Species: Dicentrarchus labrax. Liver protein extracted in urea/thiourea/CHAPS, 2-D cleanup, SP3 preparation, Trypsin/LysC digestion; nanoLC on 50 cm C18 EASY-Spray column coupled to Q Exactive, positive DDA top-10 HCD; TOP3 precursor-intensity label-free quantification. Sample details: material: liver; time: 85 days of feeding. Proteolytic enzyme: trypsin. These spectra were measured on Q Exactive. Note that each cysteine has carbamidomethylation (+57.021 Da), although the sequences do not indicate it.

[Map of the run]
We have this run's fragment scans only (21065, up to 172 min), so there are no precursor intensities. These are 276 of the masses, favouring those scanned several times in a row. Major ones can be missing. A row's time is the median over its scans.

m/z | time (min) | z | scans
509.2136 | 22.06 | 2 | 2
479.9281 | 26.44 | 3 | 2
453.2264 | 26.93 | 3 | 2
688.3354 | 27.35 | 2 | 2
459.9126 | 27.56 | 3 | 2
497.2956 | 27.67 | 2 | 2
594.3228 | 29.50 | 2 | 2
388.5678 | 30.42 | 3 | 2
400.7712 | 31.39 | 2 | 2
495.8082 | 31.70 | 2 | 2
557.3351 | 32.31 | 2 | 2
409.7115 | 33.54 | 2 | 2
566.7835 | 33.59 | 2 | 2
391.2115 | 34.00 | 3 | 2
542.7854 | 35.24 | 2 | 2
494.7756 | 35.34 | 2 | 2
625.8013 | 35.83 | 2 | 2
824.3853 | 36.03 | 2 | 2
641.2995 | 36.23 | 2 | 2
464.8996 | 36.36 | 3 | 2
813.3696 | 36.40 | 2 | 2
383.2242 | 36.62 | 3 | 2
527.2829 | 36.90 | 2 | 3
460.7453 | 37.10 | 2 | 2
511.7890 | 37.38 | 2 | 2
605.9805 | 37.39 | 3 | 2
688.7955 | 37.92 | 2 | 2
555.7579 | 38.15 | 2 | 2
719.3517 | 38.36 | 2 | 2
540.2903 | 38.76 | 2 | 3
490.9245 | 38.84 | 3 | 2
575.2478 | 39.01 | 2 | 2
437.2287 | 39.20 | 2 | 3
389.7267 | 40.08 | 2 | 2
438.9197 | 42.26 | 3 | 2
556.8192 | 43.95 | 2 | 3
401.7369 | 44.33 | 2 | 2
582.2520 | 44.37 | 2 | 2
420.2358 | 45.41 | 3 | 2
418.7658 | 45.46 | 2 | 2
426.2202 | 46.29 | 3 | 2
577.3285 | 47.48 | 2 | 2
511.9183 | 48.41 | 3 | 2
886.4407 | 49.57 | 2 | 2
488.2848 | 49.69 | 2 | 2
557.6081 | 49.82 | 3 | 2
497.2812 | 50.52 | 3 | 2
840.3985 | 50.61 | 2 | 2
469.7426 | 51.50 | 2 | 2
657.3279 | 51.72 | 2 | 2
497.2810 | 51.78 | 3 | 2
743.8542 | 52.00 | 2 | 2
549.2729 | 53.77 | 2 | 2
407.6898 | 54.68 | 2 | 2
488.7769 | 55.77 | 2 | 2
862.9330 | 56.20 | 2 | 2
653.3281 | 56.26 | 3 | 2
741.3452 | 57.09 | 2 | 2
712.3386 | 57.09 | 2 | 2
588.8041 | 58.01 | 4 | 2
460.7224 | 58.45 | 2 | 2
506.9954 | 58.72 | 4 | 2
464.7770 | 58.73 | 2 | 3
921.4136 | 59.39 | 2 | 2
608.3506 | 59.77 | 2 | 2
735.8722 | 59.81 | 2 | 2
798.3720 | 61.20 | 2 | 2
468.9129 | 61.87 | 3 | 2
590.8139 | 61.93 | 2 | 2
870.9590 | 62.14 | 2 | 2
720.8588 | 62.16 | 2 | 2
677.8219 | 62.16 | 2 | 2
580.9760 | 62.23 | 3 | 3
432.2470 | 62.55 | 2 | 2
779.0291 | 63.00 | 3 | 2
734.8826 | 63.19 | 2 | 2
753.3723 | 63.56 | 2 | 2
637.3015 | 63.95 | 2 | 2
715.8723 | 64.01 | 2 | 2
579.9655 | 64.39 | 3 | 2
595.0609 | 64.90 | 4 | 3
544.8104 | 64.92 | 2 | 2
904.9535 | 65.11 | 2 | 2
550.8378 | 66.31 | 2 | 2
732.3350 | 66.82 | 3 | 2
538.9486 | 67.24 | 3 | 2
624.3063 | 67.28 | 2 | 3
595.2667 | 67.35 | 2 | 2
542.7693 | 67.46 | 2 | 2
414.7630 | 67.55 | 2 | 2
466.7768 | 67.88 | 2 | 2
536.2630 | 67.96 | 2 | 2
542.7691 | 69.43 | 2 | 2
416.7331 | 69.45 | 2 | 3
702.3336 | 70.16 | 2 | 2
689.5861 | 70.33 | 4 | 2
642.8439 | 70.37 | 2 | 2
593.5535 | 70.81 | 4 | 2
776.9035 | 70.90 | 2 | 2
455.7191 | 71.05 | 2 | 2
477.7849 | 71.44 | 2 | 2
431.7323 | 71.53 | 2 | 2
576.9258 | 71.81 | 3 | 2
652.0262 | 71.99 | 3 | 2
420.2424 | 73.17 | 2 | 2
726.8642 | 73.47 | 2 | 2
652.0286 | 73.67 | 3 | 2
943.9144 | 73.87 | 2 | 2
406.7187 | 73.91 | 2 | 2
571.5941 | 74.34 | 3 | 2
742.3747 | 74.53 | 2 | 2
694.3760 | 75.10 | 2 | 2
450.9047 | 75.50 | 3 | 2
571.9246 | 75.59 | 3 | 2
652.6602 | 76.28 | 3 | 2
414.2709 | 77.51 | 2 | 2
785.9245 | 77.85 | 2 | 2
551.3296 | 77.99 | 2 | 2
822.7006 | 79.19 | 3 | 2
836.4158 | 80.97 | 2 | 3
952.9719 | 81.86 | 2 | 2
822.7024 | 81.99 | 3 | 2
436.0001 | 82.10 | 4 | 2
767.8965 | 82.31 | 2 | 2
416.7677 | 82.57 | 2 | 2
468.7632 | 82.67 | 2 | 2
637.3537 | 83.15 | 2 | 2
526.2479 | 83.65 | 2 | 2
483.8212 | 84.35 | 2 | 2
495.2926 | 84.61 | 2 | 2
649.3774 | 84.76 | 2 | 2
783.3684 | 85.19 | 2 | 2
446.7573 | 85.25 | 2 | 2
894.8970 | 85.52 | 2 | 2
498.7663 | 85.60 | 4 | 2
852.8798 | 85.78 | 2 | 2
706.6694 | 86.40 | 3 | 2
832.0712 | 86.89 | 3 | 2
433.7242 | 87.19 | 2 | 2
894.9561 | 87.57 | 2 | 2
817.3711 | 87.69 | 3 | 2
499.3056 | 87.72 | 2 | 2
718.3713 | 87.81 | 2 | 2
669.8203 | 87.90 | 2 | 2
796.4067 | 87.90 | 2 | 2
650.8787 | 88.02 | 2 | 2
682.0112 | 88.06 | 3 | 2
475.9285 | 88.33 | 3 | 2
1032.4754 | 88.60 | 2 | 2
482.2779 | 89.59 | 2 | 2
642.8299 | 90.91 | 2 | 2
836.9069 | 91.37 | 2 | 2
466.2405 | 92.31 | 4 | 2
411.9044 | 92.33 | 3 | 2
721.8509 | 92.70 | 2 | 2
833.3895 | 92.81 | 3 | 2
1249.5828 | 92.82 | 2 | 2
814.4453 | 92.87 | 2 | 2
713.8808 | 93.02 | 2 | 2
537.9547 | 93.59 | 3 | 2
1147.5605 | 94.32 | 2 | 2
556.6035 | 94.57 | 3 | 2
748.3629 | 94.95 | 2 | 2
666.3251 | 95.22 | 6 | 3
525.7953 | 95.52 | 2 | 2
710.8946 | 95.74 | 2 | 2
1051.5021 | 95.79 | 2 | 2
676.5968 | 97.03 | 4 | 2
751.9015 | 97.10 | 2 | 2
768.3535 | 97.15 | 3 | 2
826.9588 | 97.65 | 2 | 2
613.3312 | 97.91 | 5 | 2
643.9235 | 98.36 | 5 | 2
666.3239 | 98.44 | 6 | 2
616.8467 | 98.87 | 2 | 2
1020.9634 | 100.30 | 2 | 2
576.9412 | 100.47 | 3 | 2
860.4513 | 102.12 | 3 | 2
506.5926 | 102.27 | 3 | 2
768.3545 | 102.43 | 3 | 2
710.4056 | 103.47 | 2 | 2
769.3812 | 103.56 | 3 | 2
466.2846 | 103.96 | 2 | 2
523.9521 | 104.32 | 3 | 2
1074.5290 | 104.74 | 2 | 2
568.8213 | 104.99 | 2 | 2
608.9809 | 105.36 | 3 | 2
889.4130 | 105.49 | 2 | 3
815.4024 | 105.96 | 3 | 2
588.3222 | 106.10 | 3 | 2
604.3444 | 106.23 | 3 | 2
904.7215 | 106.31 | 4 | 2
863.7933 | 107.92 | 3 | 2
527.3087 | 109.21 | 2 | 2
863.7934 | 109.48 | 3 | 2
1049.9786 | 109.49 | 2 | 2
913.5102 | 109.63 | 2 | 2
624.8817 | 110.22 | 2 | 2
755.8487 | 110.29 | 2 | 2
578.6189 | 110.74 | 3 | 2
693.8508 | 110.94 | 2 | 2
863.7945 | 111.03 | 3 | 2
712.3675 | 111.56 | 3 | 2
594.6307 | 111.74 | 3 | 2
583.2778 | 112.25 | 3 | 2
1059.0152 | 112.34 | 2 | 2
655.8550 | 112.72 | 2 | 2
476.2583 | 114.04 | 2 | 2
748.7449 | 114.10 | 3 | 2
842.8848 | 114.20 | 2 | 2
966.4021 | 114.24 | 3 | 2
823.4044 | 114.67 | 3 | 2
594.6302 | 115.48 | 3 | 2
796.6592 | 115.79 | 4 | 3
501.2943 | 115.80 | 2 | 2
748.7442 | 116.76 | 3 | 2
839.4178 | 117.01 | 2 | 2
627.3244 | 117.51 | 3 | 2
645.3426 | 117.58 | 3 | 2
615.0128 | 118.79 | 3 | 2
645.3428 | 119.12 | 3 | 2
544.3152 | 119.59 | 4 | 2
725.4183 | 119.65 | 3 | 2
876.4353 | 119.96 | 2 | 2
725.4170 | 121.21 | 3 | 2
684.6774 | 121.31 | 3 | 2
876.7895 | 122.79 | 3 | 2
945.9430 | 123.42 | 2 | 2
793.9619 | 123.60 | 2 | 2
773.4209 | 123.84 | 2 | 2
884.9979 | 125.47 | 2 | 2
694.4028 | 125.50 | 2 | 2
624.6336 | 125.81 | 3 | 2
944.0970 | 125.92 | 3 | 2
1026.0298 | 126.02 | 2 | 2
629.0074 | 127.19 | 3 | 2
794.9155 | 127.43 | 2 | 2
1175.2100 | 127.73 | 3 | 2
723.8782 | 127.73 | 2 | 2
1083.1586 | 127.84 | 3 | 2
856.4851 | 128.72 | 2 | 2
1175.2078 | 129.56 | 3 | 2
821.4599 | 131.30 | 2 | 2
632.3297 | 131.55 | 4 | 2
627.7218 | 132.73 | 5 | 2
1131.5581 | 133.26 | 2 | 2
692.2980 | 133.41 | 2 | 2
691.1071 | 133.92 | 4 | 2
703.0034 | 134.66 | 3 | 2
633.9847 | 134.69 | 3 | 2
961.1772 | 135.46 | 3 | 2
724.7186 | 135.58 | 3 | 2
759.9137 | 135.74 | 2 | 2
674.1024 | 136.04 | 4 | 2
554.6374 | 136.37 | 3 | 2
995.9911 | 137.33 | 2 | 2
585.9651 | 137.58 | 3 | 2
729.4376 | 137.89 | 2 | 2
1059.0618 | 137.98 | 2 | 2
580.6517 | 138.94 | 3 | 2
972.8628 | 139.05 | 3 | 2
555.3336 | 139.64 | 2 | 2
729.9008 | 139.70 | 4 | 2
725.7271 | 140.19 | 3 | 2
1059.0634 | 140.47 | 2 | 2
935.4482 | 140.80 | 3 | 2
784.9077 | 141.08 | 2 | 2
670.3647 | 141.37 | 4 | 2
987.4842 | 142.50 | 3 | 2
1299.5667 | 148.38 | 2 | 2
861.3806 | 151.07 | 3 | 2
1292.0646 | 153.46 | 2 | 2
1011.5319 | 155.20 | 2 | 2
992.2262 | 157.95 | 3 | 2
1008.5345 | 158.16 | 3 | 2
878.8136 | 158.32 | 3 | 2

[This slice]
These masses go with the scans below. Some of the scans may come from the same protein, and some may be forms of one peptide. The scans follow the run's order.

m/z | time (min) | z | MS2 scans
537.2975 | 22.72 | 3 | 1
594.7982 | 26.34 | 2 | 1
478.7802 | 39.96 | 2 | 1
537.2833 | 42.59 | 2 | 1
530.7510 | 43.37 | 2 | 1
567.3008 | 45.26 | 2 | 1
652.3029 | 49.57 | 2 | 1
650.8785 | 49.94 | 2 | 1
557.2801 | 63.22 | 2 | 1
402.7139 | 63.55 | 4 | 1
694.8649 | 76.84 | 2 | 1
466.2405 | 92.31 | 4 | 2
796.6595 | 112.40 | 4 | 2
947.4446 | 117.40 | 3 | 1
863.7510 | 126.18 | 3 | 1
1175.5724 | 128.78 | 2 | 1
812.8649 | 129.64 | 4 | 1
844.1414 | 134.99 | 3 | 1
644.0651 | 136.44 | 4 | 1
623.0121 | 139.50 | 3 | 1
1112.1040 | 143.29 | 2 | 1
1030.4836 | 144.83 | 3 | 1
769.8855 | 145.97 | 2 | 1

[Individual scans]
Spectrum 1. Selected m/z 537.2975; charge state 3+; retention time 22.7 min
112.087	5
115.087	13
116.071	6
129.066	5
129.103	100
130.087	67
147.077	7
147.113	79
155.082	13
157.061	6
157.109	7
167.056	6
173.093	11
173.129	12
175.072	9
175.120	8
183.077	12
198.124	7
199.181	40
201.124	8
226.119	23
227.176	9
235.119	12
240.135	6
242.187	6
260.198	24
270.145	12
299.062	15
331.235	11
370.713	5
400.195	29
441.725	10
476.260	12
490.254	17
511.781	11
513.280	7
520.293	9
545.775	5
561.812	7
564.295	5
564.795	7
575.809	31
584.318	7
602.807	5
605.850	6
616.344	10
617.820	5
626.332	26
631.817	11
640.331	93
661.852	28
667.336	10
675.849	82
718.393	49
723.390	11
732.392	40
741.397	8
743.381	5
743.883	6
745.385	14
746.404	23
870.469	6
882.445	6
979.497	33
Interpreted peaks: y1-H2O = 129.103, b11²⁺ = 640.331, b12²⁺ = 675.849, y1 = 147.113, y1-NH3 = 130.087, y13-H2O²⁺ = 718.393, b13²⁺ = 732.392, b10²⁺ = 575.809, b3 = 400.195, y2 = 260.198, b8²⁺ = 476.260, b6-NH3 = 723.390, y3 = 331.235, b9²⁺ = 511.781, b11-NH3²⁺ = 631.817, b12-NH3²⁺ = 667.336, b5 = 584.318, b4 = 513.280, y11²⁺ = 605.850, y2-H2O = 242.187, y8 = 870.469, b6²⁺ = 370.713, immonium R-NH3 = 112.087
Ranking:
1) RQDLARPNAQEALK: confident, 99%

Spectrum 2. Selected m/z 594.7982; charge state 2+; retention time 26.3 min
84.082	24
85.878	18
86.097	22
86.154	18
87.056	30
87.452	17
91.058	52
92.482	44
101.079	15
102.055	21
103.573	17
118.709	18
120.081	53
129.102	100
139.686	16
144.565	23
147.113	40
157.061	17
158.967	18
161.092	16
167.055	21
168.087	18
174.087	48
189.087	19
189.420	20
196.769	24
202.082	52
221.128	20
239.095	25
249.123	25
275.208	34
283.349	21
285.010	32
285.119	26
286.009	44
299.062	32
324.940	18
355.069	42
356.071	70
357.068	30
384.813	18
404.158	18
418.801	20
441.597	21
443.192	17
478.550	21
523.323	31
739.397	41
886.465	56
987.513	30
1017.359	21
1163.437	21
Interpreted peaks: y1-H2O = 129.102, y7 = 886.465, immonium F = 120.081, b2 = 202.082, a2 = 174.087, y6 = 739.397, y1 = 147.113, y2 = 275.208, y4 = 523.323, a1 = 87.056, y8 = 987.513, b3-H2O = 285.119, immonium K-NH3 = 84.082, immonium E = 102.055
Ranking:
1) NSTFSETFKK: confident, 99%

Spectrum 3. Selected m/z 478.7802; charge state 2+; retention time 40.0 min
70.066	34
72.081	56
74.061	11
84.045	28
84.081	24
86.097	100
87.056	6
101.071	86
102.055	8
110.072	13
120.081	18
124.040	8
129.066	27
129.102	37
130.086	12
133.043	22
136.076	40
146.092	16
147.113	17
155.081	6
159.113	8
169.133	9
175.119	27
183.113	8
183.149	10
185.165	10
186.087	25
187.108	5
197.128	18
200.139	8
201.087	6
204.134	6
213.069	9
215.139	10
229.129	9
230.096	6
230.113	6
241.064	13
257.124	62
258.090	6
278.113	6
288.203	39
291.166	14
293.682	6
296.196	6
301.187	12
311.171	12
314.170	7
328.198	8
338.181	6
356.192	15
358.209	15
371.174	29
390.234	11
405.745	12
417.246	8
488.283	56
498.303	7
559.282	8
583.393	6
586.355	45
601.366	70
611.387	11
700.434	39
Interpreted peaks: immonium L/I = 86.097, a2 = 101.071, y5 = 601.366, b3 = 257.124, immonium V = 72.081, y4 = 488.283, y6 = 700.434, y2 = 288.203, immonium E-H2O = 84.045, b2 = 129.066, y1 = 175.119, int GQ = 186.087, b4 = 356.192, y7-H2O²⁺ = 405.745, y5²⁺ = 301.187, a3 = 229.129, y3 = 417.246, a4 = 328.198, immonium E = 102.055, int IAE = 314.170, b4-H2O = 338.181, int AE = 201.087
Ranking:
1) AGQVIAEIR: confident, 99%
Looks chimeric with: CPIPVVSGK, charge 2, m/z 478.77; its peaks: y1 = 147.113, y2 = 204.134, b2 = 258.090, y3 = 291.166, b3 = 371.174, y4 = 390.234, y6 = 586.355

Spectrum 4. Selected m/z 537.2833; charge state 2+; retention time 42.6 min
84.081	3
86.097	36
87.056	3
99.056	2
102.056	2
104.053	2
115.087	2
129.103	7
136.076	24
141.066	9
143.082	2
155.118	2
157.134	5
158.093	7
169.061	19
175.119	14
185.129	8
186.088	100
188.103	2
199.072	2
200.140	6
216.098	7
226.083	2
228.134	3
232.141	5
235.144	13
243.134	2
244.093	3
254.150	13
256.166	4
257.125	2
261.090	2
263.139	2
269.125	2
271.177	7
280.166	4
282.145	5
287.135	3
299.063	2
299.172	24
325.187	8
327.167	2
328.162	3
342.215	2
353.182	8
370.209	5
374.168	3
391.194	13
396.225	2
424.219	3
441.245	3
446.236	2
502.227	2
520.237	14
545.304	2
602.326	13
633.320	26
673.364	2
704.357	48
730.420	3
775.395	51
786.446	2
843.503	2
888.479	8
Interpreted peaks: b2 = 186.088, y7 = 775.395, y6 = 704.357, immonium L/I = 86.097, y5 = 633.320, b3 = 299.172, b2-NH3 = 169.061, y4 = 520.237, y1 = 175.119, y3 = 391.194, b4-NH3 = 353.182, int IA = 185.129, y8 = 888.479, a3 = 271.177, a2 = 158.093, int NI-CO = 200.140, b4 = 370.209, int IA-CO = 157.134, b3-NH3 = 282.145, int IAA = 256.166, y3-NH3 = 374.168, b5-NH3 = 424.219, y2-NH3 = 287.135, int NI = 228.134, immonium N = 87.056, b5 = 441.245, int AA = 143.082, immonium E = 102.056, int AA-CO = 115.087, int LE = 243.134, a4 = 342.215, y4-H2O = 502.227
Ranking:
1) ANIAALESER: confident, 99%

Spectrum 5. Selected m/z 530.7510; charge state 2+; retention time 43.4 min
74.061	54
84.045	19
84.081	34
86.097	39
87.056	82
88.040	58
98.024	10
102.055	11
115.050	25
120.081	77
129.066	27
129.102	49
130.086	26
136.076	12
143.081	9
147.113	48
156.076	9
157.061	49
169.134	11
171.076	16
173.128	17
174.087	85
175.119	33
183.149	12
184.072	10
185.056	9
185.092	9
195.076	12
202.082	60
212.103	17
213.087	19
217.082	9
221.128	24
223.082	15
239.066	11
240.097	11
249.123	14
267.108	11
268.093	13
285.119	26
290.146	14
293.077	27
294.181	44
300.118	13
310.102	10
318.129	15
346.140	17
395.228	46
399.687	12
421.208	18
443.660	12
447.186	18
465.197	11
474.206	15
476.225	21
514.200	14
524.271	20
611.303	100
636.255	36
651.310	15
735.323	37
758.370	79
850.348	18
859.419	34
Compared with scan 2, the neutral mass is about 128.09 Da lighter. Recurring here: scan 2's b2 and y1. Moved by the same mass: scan 2's y4 to 395.228 (y3 here), y6 to 611.303 (y5 here), y7 to 758.370 (y6 here), y8 to 859.419 (y7 here).
Interpreted peaks: y5 = 611.303, a2 = 174.087, a1 = 87.056, y6 = 758.370, immonium F = 120.081, b2 = 202.082, immonium T = 74.061, y1-H2O = 129.102, y1 = 147.113, y3 = 395.228, y2 = 294.181, y7 = 859.419, immonium K-NH3 = 84.081, b3-H2O = 285.119, y1-NH3 = 130.086, int TF-CO = 221.128, y4 = 524.271, immonium E-H2O = 84.045, y7-H2O²⁺ = 421.208, int SET = 318.129, int TF = 249.123, int SET-H2O = 300.118, immonium E = 102.055, int TFSE = 465.197, b2-H2O = 184.072, b2-NH3 = 185.056, int SE = 217.082
Ranking:
1) NSTFSETFK: confident, 99%

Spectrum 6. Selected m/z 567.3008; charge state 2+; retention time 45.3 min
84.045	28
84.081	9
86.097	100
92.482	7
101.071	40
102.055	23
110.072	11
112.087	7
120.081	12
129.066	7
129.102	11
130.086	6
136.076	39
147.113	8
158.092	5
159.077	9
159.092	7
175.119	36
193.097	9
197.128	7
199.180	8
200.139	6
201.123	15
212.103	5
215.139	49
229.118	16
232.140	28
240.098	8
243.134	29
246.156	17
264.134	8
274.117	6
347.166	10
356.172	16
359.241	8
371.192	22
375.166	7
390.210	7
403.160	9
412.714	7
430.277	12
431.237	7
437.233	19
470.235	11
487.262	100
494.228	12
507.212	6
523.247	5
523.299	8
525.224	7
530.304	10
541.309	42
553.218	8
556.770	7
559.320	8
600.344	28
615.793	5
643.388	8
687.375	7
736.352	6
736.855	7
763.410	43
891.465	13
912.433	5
Interpreted peaks: y4 = 487.262, immonium L/I = 86.097, a2 = 215.139, y6 = 763.410, immonium Q = 101.071, immonium Y = 136.076, y1 = 175.119, b2 = 243.134, y5 = 600.344, immonium E-H2O = 84.045, immonium E = 102.055, b3 = 371.192, y7-H2O²⁺ = 437.233, y7 = 891.465, y4-NH3 = 470.235, y3 = 390.210, immonium R-NH3 = 112.087, int PN = 212.103, y1-NH3 = 158.092
Ranking:
1) LEQYLPNTR: confident, 99%

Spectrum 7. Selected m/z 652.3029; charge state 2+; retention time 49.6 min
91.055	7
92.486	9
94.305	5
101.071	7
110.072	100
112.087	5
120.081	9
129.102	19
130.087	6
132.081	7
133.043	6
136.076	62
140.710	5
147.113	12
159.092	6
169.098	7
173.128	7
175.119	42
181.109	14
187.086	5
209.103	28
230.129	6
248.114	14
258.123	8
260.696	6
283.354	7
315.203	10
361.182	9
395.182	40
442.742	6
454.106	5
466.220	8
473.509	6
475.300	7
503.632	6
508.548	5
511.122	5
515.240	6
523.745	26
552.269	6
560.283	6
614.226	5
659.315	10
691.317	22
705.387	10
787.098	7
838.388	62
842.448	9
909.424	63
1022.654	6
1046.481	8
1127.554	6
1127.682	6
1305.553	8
Interpreted peaks: immonium H = 110.072, y8 = 909.424, y7 = 838.388, y1 = 175.119, b3 = 395.182, int HA = 209.103, y9²⁺ = 523.745, y6 = 691.317, int HA-CO = 181.109, y3 = 361.182, immonium F = 120.081, b2 = 258.123, b4 = 466.220, y9 = 1046.481, immonium Q = 101.071, y5 = 560.283, a2 = 230.129, immonium W = 159.092, immonium R-NH3 = 112.087
Ranking:
1) AWHAFMQAADR: confident, 99%

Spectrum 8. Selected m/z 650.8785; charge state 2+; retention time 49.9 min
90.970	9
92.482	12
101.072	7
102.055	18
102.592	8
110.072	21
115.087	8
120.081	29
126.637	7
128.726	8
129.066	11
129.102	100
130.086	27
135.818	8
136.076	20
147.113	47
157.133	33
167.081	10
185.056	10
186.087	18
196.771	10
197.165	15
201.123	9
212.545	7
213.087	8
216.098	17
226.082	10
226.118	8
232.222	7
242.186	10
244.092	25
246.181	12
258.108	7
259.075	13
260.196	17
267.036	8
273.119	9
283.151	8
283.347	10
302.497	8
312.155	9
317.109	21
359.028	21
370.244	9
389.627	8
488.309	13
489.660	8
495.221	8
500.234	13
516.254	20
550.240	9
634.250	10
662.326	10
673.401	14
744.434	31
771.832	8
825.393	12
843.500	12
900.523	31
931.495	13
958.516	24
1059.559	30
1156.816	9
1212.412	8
Interpreted peaks: y1-H2O = 129.102, y1 = 147.113, y9 = 1059.559, y1-NH3 = 130.086, immonium E = 102.055, y8 = 931.495, y2 = 246.181, b2 = 242.186, b3 = 370.244, immonium Q = 101.072
Ranking:
1) KLQEEILNSVK: probable, 90%

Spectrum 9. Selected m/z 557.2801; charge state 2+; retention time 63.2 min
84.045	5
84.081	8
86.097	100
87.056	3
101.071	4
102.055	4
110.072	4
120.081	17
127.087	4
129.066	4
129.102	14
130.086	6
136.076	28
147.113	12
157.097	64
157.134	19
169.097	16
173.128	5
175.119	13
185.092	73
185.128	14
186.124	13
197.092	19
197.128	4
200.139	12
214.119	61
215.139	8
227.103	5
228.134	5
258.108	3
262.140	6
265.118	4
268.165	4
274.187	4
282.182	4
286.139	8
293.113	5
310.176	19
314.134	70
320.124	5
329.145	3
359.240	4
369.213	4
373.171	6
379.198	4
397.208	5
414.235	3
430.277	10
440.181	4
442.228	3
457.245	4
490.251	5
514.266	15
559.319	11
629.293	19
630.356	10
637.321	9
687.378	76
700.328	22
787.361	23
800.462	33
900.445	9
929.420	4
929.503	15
Interpreted peaks: immonium L/I = 86.097, immonium Y = 136.076, a2 = 157.134, immonium F = 120.081, y1-H2O = 129.102, b2 = 185.128, y1 = 147.113, y5 = 637.321, immonium K-NH3 = 84.081, y3-H2O = 373.171, y2 = 262.140, y1-NH3 = 130.086, y4 = 490.251, immonium E-H2O = 84.045, immonium E = 102.055, y7 = 929.420, int YEF = 440.181
Ranking:
1) IAYEFVEDK: probable, 90%

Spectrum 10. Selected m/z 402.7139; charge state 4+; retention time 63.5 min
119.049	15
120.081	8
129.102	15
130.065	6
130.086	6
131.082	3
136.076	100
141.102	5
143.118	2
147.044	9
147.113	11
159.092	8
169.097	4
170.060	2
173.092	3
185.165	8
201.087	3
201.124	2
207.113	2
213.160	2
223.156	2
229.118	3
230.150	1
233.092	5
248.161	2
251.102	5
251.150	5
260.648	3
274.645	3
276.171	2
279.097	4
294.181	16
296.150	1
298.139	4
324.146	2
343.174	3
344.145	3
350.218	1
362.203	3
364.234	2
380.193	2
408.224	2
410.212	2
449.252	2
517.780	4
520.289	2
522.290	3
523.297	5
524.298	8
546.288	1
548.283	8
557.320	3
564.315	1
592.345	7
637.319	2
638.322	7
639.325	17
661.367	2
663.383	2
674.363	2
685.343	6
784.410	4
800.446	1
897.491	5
Interpreted peaks: immonium Y = 136.076, y1-H2O = 129.102, y1 = 147.113, y4 = 548.283, immonium W = 159.092, int LV-CO = 185.165, y5 = 685.343, y1-NH3 = 130.086, int PA-CO = 141.102, y7 = 897.491, int LH = 251.150, int PA = 169.097, int PAE = 298.139, y8²⁺ = 517.780, y6 = 784.410, y3 = 362.203, y3-NH3²⁺ = 173.092, int AE = 201.087, y5²⁺ = 343.174, y5³⁺ = 229.118, y4²⁺ = 274.645, y2 = 248.161, int LV = 213.160, int LH-CO = 223.156, y11²⁺ = 674.363, int HW = 324.146, int ELH = 380.193, int LHL = 364.234, int PAELHL = 661.367, y7²⁺ = 449.252, int HLV = 350.218, y2-H2O = 230.150, int HW-CO = 296.150
Ranking:
1) YPAELHLVHWNTK: confident, 99%

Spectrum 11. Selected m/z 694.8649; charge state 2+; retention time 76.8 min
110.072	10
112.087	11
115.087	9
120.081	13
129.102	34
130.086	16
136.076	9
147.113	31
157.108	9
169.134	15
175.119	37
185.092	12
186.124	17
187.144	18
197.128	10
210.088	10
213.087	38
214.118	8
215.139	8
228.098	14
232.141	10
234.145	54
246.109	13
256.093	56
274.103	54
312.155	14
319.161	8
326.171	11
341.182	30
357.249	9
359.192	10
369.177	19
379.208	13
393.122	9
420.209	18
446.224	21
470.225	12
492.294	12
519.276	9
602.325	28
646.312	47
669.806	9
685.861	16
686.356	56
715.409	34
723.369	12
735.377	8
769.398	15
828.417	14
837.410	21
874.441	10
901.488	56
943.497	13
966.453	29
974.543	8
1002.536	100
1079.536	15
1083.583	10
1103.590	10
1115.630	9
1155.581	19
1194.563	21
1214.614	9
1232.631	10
Interpreted peaks: no ion series assigned
Ranking: unidentified

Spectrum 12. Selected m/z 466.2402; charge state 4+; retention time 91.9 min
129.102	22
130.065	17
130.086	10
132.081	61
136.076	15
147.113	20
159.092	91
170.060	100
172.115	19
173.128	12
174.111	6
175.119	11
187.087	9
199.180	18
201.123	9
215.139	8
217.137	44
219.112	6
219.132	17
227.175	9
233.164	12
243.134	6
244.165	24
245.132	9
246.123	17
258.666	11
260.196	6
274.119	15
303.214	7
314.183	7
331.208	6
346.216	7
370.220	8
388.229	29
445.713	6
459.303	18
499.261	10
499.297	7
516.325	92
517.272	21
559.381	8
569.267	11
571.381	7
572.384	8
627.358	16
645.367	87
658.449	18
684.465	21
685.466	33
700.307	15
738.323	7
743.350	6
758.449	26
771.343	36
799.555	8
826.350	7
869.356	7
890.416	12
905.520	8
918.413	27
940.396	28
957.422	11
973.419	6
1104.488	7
Interpreted peaks: y5 = 516.325, immonium W = 159.092, y6 = 645.367, b8-NH3 = 940.396, y7 = 758.449, y1-H2O = 129.102, y1 = 147.113, y4 = 459.303, y6-H2O = 627.358, int PDREAM = 700.307, y5²⁺ = 258.666, b8 = 957.422, int PDREA = 569.267, y1-NH3 = 130.086, y8 = 905.520, int GGVR = 370.220, y2 = 303.214, b7-NH3 = 869.356, b9 = 1104.488, b6-NH3 = 738.323, y6-H2O²⁺ = 314.183, y5-NH3 = 499.297
Ranking:
1) WPDREAMAFLEGGVRK: probable, 90%

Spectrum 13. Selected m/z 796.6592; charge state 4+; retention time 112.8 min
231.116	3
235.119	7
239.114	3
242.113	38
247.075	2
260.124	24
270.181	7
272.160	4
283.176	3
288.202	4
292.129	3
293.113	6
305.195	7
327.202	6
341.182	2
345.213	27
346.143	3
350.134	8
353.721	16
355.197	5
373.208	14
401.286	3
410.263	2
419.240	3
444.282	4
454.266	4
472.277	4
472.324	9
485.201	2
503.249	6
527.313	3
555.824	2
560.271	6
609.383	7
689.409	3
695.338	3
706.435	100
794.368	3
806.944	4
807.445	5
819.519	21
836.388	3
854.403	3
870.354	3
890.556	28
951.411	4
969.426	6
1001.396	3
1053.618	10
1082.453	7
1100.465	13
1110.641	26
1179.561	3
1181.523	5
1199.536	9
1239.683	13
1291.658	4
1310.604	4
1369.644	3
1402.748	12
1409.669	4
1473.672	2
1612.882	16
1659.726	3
Interpreted peaks: y6 = 706.435, b3-H2O = 242.113, y8 = 890.556, a4 = 345.213, y10 = 1110.641, b3 = 260.124, y7 = 819.519, y14 = 1612.882, y6²⁺ = 353.721, b4 = 373.208, y11 = 1239.683, y12 = 1402.748, y9 = 1053.618, y4 = 472.324, int YEG = 350.134, int GIV = 270.181, int PH = 235.119, y5²⁺ = 305.195, y5 = 609.383, int PIYE = 503.249, int YE = 293.113, int PIYEG = 560.271, y14²⁺ iso1 = 807.445, b4-H2O = 355.197, y14²⁺ = 806.944, b5 = 472.277, a5 = 444.282, y2 = 288.202, int TGI = 272.160, b5-H2O = 454.266, int TH = 239.114, y6-NH3 = 689.409, int VMD = 346.143, y3 = 401.286, int GYA = 292.129, int VM = 231.116, y9²⁺ = 527.313, int ALPH = 419.240, y10²⁺ = 555.824, int MD = 247.075, y7²⁺ = 410.263
Ranking:
1) TTGIVMDSGDGVTHTVPIYEGYALPHAILR: confident, 99%

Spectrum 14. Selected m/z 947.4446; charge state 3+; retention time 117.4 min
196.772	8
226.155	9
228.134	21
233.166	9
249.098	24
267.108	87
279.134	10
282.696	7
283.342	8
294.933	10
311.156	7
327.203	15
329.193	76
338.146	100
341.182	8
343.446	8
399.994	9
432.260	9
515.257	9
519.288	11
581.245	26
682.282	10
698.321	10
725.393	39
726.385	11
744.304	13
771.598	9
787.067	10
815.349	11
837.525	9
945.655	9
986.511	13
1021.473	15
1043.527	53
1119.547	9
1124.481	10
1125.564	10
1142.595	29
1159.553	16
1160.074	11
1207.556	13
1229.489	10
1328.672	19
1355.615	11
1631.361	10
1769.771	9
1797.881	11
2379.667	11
Interpreted peaks: b3 = 338.146, b2 = 267.108, y3 = 329.193, y10 = 1043.527, y7 = 725.393, y11 = 1142.595, b5 = 581.245, b2-H2O = 249.098, y12 = 1328.672, b6 = 744.304, y9 = 986.511, b7 = 815.349, y11-NH3 = 1125.564, y5 = 515.257, int PDK = 341.182
Ranking:
1) [+42.0106]-SHAWGYAADNGPDKWVGNFPIADGPR: probable, 90%

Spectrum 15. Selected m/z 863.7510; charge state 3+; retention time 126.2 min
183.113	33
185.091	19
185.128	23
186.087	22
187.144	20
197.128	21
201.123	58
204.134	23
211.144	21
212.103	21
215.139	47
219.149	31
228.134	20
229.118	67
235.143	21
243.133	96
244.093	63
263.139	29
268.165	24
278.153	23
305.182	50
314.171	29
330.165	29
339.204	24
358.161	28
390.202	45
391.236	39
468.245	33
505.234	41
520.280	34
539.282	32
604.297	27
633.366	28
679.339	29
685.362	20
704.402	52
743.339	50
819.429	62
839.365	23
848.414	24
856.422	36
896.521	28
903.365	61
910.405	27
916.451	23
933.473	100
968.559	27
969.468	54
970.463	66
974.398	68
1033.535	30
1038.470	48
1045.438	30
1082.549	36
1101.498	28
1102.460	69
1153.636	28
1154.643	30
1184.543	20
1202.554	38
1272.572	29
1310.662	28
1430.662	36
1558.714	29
Interpreted peaks: b2 = 243.133, y11 = 1102.460, y9 = 974.398, y8 = 903.365, y7 = 743.339, y3 = 305.182, y11-CH4SO = 1038.470, a2 = 215.139, b3 = 390.202, y4 = 468.245, y5 = 539.282, y10 = 1045.438, int VDV = 314.171, y13 = 1272.572, y7-CH4SO = 679.339, y9-CH4SO = 910.405, b5 = 604.297, y2 = 204.134, y8-CH4SO = 839.365, int GLG = 228.134
Ranking:
1) LEFVDVATGSLGQGLGAACGM[+15.9949]AYTGK: confident, 99%

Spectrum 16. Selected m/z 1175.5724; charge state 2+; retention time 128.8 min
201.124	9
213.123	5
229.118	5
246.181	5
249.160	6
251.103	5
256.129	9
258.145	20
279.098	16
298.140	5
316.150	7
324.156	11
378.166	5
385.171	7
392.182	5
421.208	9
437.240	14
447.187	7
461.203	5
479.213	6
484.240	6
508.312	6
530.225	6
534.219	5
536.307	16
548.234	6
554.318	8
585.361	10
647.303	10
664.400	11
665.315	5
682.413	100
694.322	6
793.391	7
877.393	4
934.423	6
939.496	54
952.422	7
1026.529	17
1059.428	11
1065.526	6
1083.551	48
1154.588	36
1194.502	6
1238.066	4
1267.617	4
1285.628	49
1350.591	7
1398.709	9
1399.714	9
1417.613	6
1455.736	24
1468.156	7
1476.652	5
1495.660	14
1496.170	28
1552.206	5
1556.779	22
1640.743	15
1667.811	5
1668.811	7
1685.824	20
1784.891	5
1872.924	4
Interpreted peaks: y6 = 682.413, y8 = 939.496, y12 = 1285.628, y10 = 1083.551, y11 = 1154.588, y14 = 1455.736, y15 = 1556.779, y16 = 1685.824, y9 = 1026.529, int PPELV = 536.307, b2 = 279.098, int PPEL = 437.240, int PPE = 324.156, y6-H2O = 664.400, b6-H2O = 647.303, y5 = 585.361, y13 iso1 = 1399.714, int LS = 201.124, y13 = 1398.709, int DLS = 316.150, y16-NH3 = 1668.811, b9 = 952.422, b5-H2O = 548.234, b9-H2O = 934.423, int PCPPEL = 694.322, b4 = 479.213, b6 = 665.315, b3 = 392.182, b4-H2O = 461.203, int DLS-H2O = 298.140, y17 = 1784.891, y2 = 246.181, a2 = 251.103, y16-H2O = 1667.811, int DL = 229.118, y12-H2O = 1267.617, b8-H2O = 877.393
Ranking:
1) YDLSSVETGIMAGSPCPPELVK: confident, 99%
Looks chimeric with: TGVYIGVSGSEAGEAFSRDPEELLGYSMTGCQR, charge 3, m/z 1175.21; its peaks: b3 = 258.145, b4 = 421.208, y9 = 1059.428, y14 = 1640.743

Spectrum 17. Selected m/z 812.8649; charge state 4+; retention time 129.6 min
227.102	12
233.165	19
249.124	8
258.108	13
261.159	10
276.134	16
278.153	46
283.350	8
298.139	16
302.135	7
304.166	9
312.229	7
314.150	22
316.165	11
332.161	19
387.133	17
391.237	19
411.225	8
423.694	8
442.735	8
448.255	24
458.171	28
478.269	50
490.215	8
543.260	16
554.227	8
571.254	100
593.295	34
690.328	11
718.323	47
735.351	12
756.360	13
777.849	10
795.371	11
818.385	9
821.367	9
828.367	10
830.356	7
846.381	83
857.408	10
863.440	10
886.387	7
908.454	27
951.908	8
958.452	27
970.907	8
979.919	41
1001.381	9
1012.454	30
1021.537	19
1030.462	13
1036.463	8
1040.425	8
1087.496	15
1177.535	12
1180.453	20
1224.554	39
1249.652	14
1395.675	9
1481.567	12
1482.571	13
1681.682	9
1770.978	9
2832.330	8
Interpreted peaks: b5 = 571.254, b7 = 846.381, y4 = 478.269, b6 = 718.323, y2 = 278.153, y17²⁺ = 979.919, y10 = 1224.554, y5 = 593.295, b9-H2O = 1012.454, b4 = 458.171, y8 = 958.452, int PSF-H2O = 314.150, int PSF = 332.161, y3 = 391.237, int LF-CO = 233.165, b3 = 387.133, int PEA = 298.139, a5 = 543.260, int FQ = 276.134, y9 = 1087.496, b9 = 1030.462, y6 = 756.360, int PE = 227.102, b10 = 1177.535, a6 = 690.328, int LF = 261.159, y13²⁺ = 777.849, y7 = 857.408, b7-H2O = 828.367, y14²⁺ = 821.367, a7 = 818.385, int PEAL = 411.225, y17-H2O²⁺ = 970.907, y18²⁺ = 1036.463
Ranking:
1) CPEALFQPSFLGMESCGIHETTYN[+0.9840]SIMK: confident, 99%

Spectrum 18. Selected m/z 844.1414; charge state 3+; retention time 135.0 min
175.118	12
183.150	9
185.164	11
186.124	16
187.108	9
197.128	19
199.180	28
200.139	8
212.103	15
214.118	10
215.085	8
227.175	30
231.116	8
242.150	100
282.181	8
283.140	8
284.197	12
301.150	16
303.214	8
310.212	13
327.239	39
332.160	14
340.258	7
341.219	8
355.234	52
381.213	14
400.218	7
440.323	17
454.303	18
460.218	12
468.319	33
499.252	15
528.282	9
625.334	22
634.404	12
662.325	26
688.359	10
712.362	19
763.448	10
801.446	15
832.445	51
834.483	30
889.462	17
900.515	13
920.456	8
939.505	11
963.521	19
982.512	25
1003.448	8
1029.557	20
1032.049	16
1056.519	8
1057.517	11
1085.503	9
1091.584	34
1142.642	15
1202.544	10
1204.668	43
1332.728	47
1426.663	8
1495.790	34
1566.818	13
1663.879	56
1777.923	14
Interpreted peaks: b3 = 242.150, y14 = 1663.879, b4 = 355.234, y14²⁺ = 832.445, y11 = 1332.728, y10 = 1204.668, a4 = 327.239, y12 = 1495.790, y9 = 1091.584, b5 = 468.319, int II = 227.175, y7 = 834.483, int II-CO = 199.180, y17²⁺ = 982.512, y8 = 963.521, a5 = 440.323, y15²⁺ = 889.462, int SVN = 301.150, int VN-CO = 186.124, y18²⁺ = 1032.049, int NP = 212.103, int QLQE = 499.252, y15 = 1777.923, int PAY = 332.160, y13 = 1566.818, int PAYQ = 460.218, y5 = 634.404, int GII = 284.197, y6 = 763.448, int VN = 214.118, int VS = 187.108, y2 = 303.214, int NPA = 283.140, y3-NH3²⁺ = 200.139, int VSVN = 400.218, int IIL = 340.258
Ranking:
1) AGIILVSVNPAYQLQEAEFALRK: confident, 99%

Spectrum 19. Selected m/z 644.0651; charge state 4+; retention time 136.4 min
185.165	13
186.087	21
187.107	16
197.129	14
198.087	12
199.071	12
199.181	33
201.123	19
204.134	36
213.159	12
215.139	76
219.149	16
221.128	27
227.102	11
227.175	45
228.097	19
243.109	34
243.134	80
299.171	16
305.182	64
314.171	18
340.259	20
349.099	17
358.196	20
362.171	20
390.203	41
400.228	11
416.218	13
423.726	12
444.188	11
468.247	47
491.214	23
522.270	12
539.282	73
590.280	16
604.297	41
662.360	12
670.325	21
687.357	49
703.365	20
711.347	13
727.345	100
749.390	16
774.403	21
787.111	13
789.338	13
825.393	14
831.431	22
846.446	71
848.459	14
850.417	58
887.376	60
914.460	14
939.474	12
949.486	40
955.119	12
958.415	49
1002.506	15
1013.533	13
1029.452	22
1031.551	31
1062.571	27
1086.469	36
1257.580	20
Against scan 15, this peptide measures about 16.00 Da lighter. Recurring here: that scan's b2, b3, b5, y2, y3, y4 and y5. Shifted by that mass: that scan's y7 to 727.345, y8 to 887.376, y9 to 958.415, y10 to 1029.452, y11 to 1086.469.
Interpreted peaks: y7 = 727.345, b2 = 243.134, a2 = 215.139, y5 = 539.282, y3 = 305.182, y8 = 887.376, y9 = 958.415, y4 = 468.247, b5 = 604.297, b3 = 390.203, y2 = 204.134, y11 = 1086.469, int GQG = 243.109, int EFVD = 491.214, y10 = 1029.452, b7 = 774.403, int GQ = 186.087, y6 = 670.325, int FVD = 362.171, b6 = 703.365, int SL = 201.123, int VDV = 314.171, int CGM = 349.099, int LGQ = 299.171, y2-NH3 = 187.107, b9-H2O = 914.460, y8²⁺ = 444.188
Ranking:
1) LEFVDVATGSLGQGLGAACGMAYTGK: confident, 99%

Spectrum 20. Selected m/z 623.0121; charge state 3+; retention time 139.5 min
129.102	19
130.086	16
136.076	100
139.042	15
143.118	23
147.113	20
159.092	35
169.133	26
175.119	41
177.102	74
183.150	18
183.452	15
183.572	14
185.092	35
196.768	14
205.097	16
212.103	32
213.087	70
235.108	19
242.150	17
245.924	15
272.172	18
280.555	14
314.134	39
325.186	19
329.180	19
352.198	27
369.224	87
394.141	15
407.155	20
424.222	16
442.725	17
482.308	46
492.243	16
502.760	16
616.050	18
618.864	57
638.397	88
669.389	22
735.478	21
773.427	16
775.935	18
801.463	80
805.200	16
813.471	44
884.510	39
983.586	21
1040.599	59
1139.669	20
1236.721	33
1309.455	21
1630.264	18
Interpreted peaks: a2 = 177.102, y9 = 1040.599, y11²⁺ = 618.864, y6 = 813.471, y1 = 175.119, y7 = 884.510, int PDT = 314.134, y11 = 1236.721, y12²⁺ = 669.389, y8 = 983.586, y10 = 1139.669, b2 = 205.097
Ranking:
1) GFIPDTPVGVAHFLLQR: confident, 99%

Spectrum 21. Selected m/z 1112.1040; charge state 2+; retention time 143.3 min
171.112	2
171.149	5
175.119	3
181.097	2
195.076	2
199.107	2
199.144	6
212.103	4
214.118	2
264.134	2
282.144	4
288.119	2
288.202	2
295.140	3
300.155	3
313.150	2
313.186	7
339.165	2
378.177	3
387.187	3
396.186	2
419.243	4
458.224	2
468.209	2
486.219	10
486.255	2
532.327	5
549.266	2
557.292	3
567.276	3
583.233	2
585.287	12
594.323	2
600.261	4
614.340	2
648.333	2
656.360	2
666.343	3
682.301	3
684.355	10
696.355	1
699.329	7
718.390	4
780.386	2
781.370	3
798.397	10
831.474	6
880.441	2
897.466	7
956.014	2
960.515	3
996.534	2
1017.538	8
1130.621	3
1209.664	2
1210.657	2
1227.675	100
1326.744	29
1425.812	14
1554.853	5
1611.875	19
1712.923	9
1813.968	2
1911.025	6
Interpreted peaks: y11 = 1227.675, y12 = 1326.744, y15 = 1611.875, y13 = 1425.812, int PTTGEV = 585.287, int PTTGE = 486.219, b8 = 798.397, y16 = 1712.923, y9 = 1017.538, b3 = 313.186, b9 = 897.466, b2 = 199.144, y18 = 1911.025, y7 = 831.474, y14 = 1554.853, a2 = 171.149, y4 = 532.327, int PTT-H2O = 282.144, y6 = 718.390, int NP = 212.103, y3 = 419.243, b8-NH3 = 781.370, y1 = 175.119, int TGEV = 387.187, y10 = 1130.621, int NPT-H2O = 295.140, int PTT = 300.155, y8 = 960.515, b8-H2O = 780.386, b6-H2O = 594.323, y17 = 1813.968, y18²⁺ = 956.014, y11-NH3 = 1210.657, y11-H2O = 1209.664, b9-NH3 = 880.441, b10 = 996.534, int TGE = 288.119, int PT = 199.107, int NPT = 313.150, int VN = 214.118, y2 = 288.202, int LG = 171.112, int PT-H2O = 181.097, y11²⁺ = 614.340
Ranking:
1) VVNPTTGEVVPLGELGEIMIR: confident, 99%

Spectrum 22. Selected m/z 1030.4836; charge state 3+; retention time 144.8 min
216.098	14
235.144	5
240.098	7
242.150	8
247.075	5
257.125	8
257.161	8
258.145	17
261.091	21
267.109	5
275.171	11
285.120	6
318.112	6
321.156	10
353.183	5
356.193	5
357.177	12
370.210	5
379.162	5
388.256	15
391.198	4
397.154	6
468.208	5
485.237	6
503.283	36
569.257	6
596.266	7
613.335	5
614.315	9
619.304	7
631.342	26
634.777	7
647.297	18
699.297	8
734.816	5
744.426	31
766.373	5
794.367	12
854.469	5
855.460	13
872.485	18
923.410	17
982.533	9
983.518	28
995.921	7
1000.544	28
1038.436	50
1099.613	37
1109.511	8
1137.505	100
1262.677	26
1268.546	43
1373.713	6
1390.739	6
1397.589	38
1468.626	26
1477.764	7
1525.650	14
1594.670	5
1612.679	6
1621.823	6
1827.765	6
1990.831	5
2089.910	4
Interpreted peaks: b10 = 1137.505, b9 = 1038.436, b11 = 1268.546, b12 = 1397.589, y9 = 1099.613, y4 = 503.283, y6 = 744.426, y8 = 1000.544, y8-NH3 = 983.518, y10 = 1262.677, y5 = 631.342, b13 = 1468.626, int ME = 261.091, b6 = 647.297, y7 = 872.485, y2-NH3 = 258.145, b8 = 923.410, y3 = 388.256, int SQ = 216.098, b14 = 1525.650, y7-NH3 = 855.460, int LQD = 357.177, b7 = 794.367, y2 = 275.171, y5-NH3 = 614.315, y8-H2O = 982.533, y2-H2O = 257.161, int QL = 242.150, int QQ = 257.125, b12²⁺ = 699.297, a10 = 1109.511, y12 = 1477.764, b11²⁺ = 634.777, b18²⁺ = 995.921, a6 = 619.304, y11 = 1390.739, int QLQD = 485.237, y14 = 1621.823, b15 = 1612.679, b4 = 397.154, b17 = 1827.765, y11-NH3 = 1373.713, b10²⁺ = 569.257, y5-H2O = 613.335, b13²⁺ = 734.816, b15-H2O = 1594.670, int VQQ = 356.193, b18 = 1990.831, int QQL = 370.210, a7 = 766.373, int SQY = 379.162, y7-H2O = 854.469, b19 = 2089.910, int QYV = 391.198
Ranking:
1) [-17.0265]-QPGMLHFEDVMEAGSSQYVQQLQDLQK: confident, 99%

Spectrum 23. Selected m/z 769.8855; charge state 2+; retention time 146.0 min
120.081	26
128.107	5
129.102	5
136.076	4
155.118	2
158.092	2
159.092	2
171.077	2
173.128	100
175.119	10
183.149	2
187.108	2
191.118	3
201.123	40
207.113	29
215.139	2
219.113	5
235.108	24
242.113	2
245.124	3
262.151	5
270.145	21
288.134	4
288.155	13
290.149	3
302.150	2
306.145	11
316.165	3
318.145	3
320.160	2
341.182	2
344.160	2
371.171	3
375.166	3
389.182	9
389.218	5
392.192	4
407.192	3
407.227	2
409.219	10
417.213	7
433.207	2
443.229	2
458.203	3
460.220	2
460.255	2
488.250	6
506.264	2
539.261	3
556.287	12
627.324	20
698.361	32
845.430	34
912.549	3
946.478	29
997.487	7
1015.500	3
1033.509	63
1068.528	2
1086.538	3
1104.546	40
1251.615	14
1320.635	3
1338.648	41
Interpreted peaks: a2 = 173.128, y9 = 1033.509, y12 = 1338.648, y10 = 1104.546, b2 = 201.123, y7 = 845.430, y6 = 698.361, int SF-CO = 207.113, y8 = 946.478, immonium F = 120.081, int SF = 235.108, b3-H2O = 270.145, y5 = 627.324, y11 = 1251.615, b3 = 288.155, y4 = 556.287, int SFA = 306.145, y1 = 175.119, y3 = 409.219, b4-H2O = 417.213, b5-H2O = 488.250, int FA = 219.113, y2 = 262.151, int SFA-H2O = 288.134, y3-NH3 = 392.192, y12-H2O = 1320.635, y9-H2O = 1015.500, int FAST = 407.192, y4-NH3 = 539.261, y10-H2O = 1086.538, y2-NH3 = 245.124, int FAA = 290.149, int FA-CO = 191.118, int TFA-H2O = 302.150, int VS = 187.108, int TFA = 320.160, y1-NH3 = 158.092, b5 = 506.264
Ranking:
1) TVSFASTFAAFFSR: confident, 99%

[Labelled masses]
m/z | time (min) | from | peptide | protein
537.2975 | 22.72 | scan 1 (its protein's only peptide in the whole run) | RQDLARPNAQEALK | kgd4 (rests on one peptide)
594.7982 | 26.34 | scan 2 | NSTFSETFKK | tktb
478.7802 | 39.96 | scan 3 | AGQVIAEIR | dnm1l
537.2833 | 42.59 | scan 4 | ANIAALESER | acsf2
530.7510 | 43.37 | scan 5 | NSTFSETFK | tktb
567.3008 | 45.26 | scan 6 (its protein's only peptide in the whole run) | LEQYLPNTR | Ethanolamine kinase (A0A8P4K323) (rests on one peptide)
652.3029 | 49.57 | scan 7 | AWHAFMQAADR | pacsin3
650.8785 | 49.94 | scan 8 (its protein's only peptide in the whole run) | KLQEEILNSVK | abcb7 (rests on one peptide)
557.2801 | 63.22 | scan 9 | IAYEFVEDK | ada
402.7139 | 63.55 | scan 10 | YPAELHLVHWNTK | Carbonic anhydrase (A0A8C4HQX5)
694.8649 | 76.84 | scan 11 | unlabelled | -
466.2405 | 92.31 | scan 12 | WPDREAMAFLEGGVRK | acsf2
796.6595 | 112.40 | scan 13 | TTGIVMDSGDGVTHTVPIYEGYALPHAILR | Actin (Q6YI33)
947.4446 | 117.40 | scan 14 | [+42.0106]-SHAWGYAADNGPDKWVGNFPIADGPR | Carbonic anhydrase (A0A8C4HQX5)
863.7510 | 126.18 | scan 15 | LEFVDVATGSLGQGLGAACGM[+15.9949]AYTGK | tktb
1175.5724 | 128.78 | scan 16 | YDLSSVETGIMAGSPCPPELVK | acsf2
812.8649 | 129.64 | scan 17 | CPEALFQPSFLGMESCGIHETTYN[+0.9840]SIMK | Actin (Q6YI33)
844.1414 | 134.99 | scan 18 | AGIILVSVNPAYQLQEAEFALRK | a variant or close relative of acsf2
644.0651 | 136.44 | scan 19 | LEFVDVATGSLGQGLGAACGMAYTGK | tktb
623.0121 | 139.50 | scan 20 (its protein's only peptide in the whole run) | GFIPDTPVGVAHFLLQR | IQ motif and Sec7 domain ArfGEF 1 (A0A8C4E8D3) (rests on one peptide)
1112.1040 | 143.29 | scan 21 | VVNPTTGEVVPLGELGEIMIR | acsf2
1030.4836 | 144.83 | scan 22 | [-17.0265]-QPGMLHFEDVMEAGSSQYVQQLQDLQK | acsf2
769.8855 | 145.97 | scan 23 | TVSFASTFAAFFSR | tktb

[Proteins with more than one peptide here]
- Scans 2, 5, 15, 19 and 23: 4 peptides of Transketolase (tktb, A0A8C4HB22). These scans cover residues 115-140, 348-357 and 386-399 of its 629 residues.
- Scans 4, 12, 16, 18, 21 and 22: 6 peptides of Medium-chain acyl-CoA ligase ACSF2, mitochondrial (acsf2, A0A8C4DFY0) or of its close relatives.
- Scans 10 and 14: 2 peptides of Carbonic anhydrase (A0A8C4HQX5). These scans cover residues 3-28 and 115-127 of its 261 residues.
- Scans 13 and 17: 2 peptides of Actin (Q6YI33). These scans cover residues 148-177 and 257-284 of its 375 residues.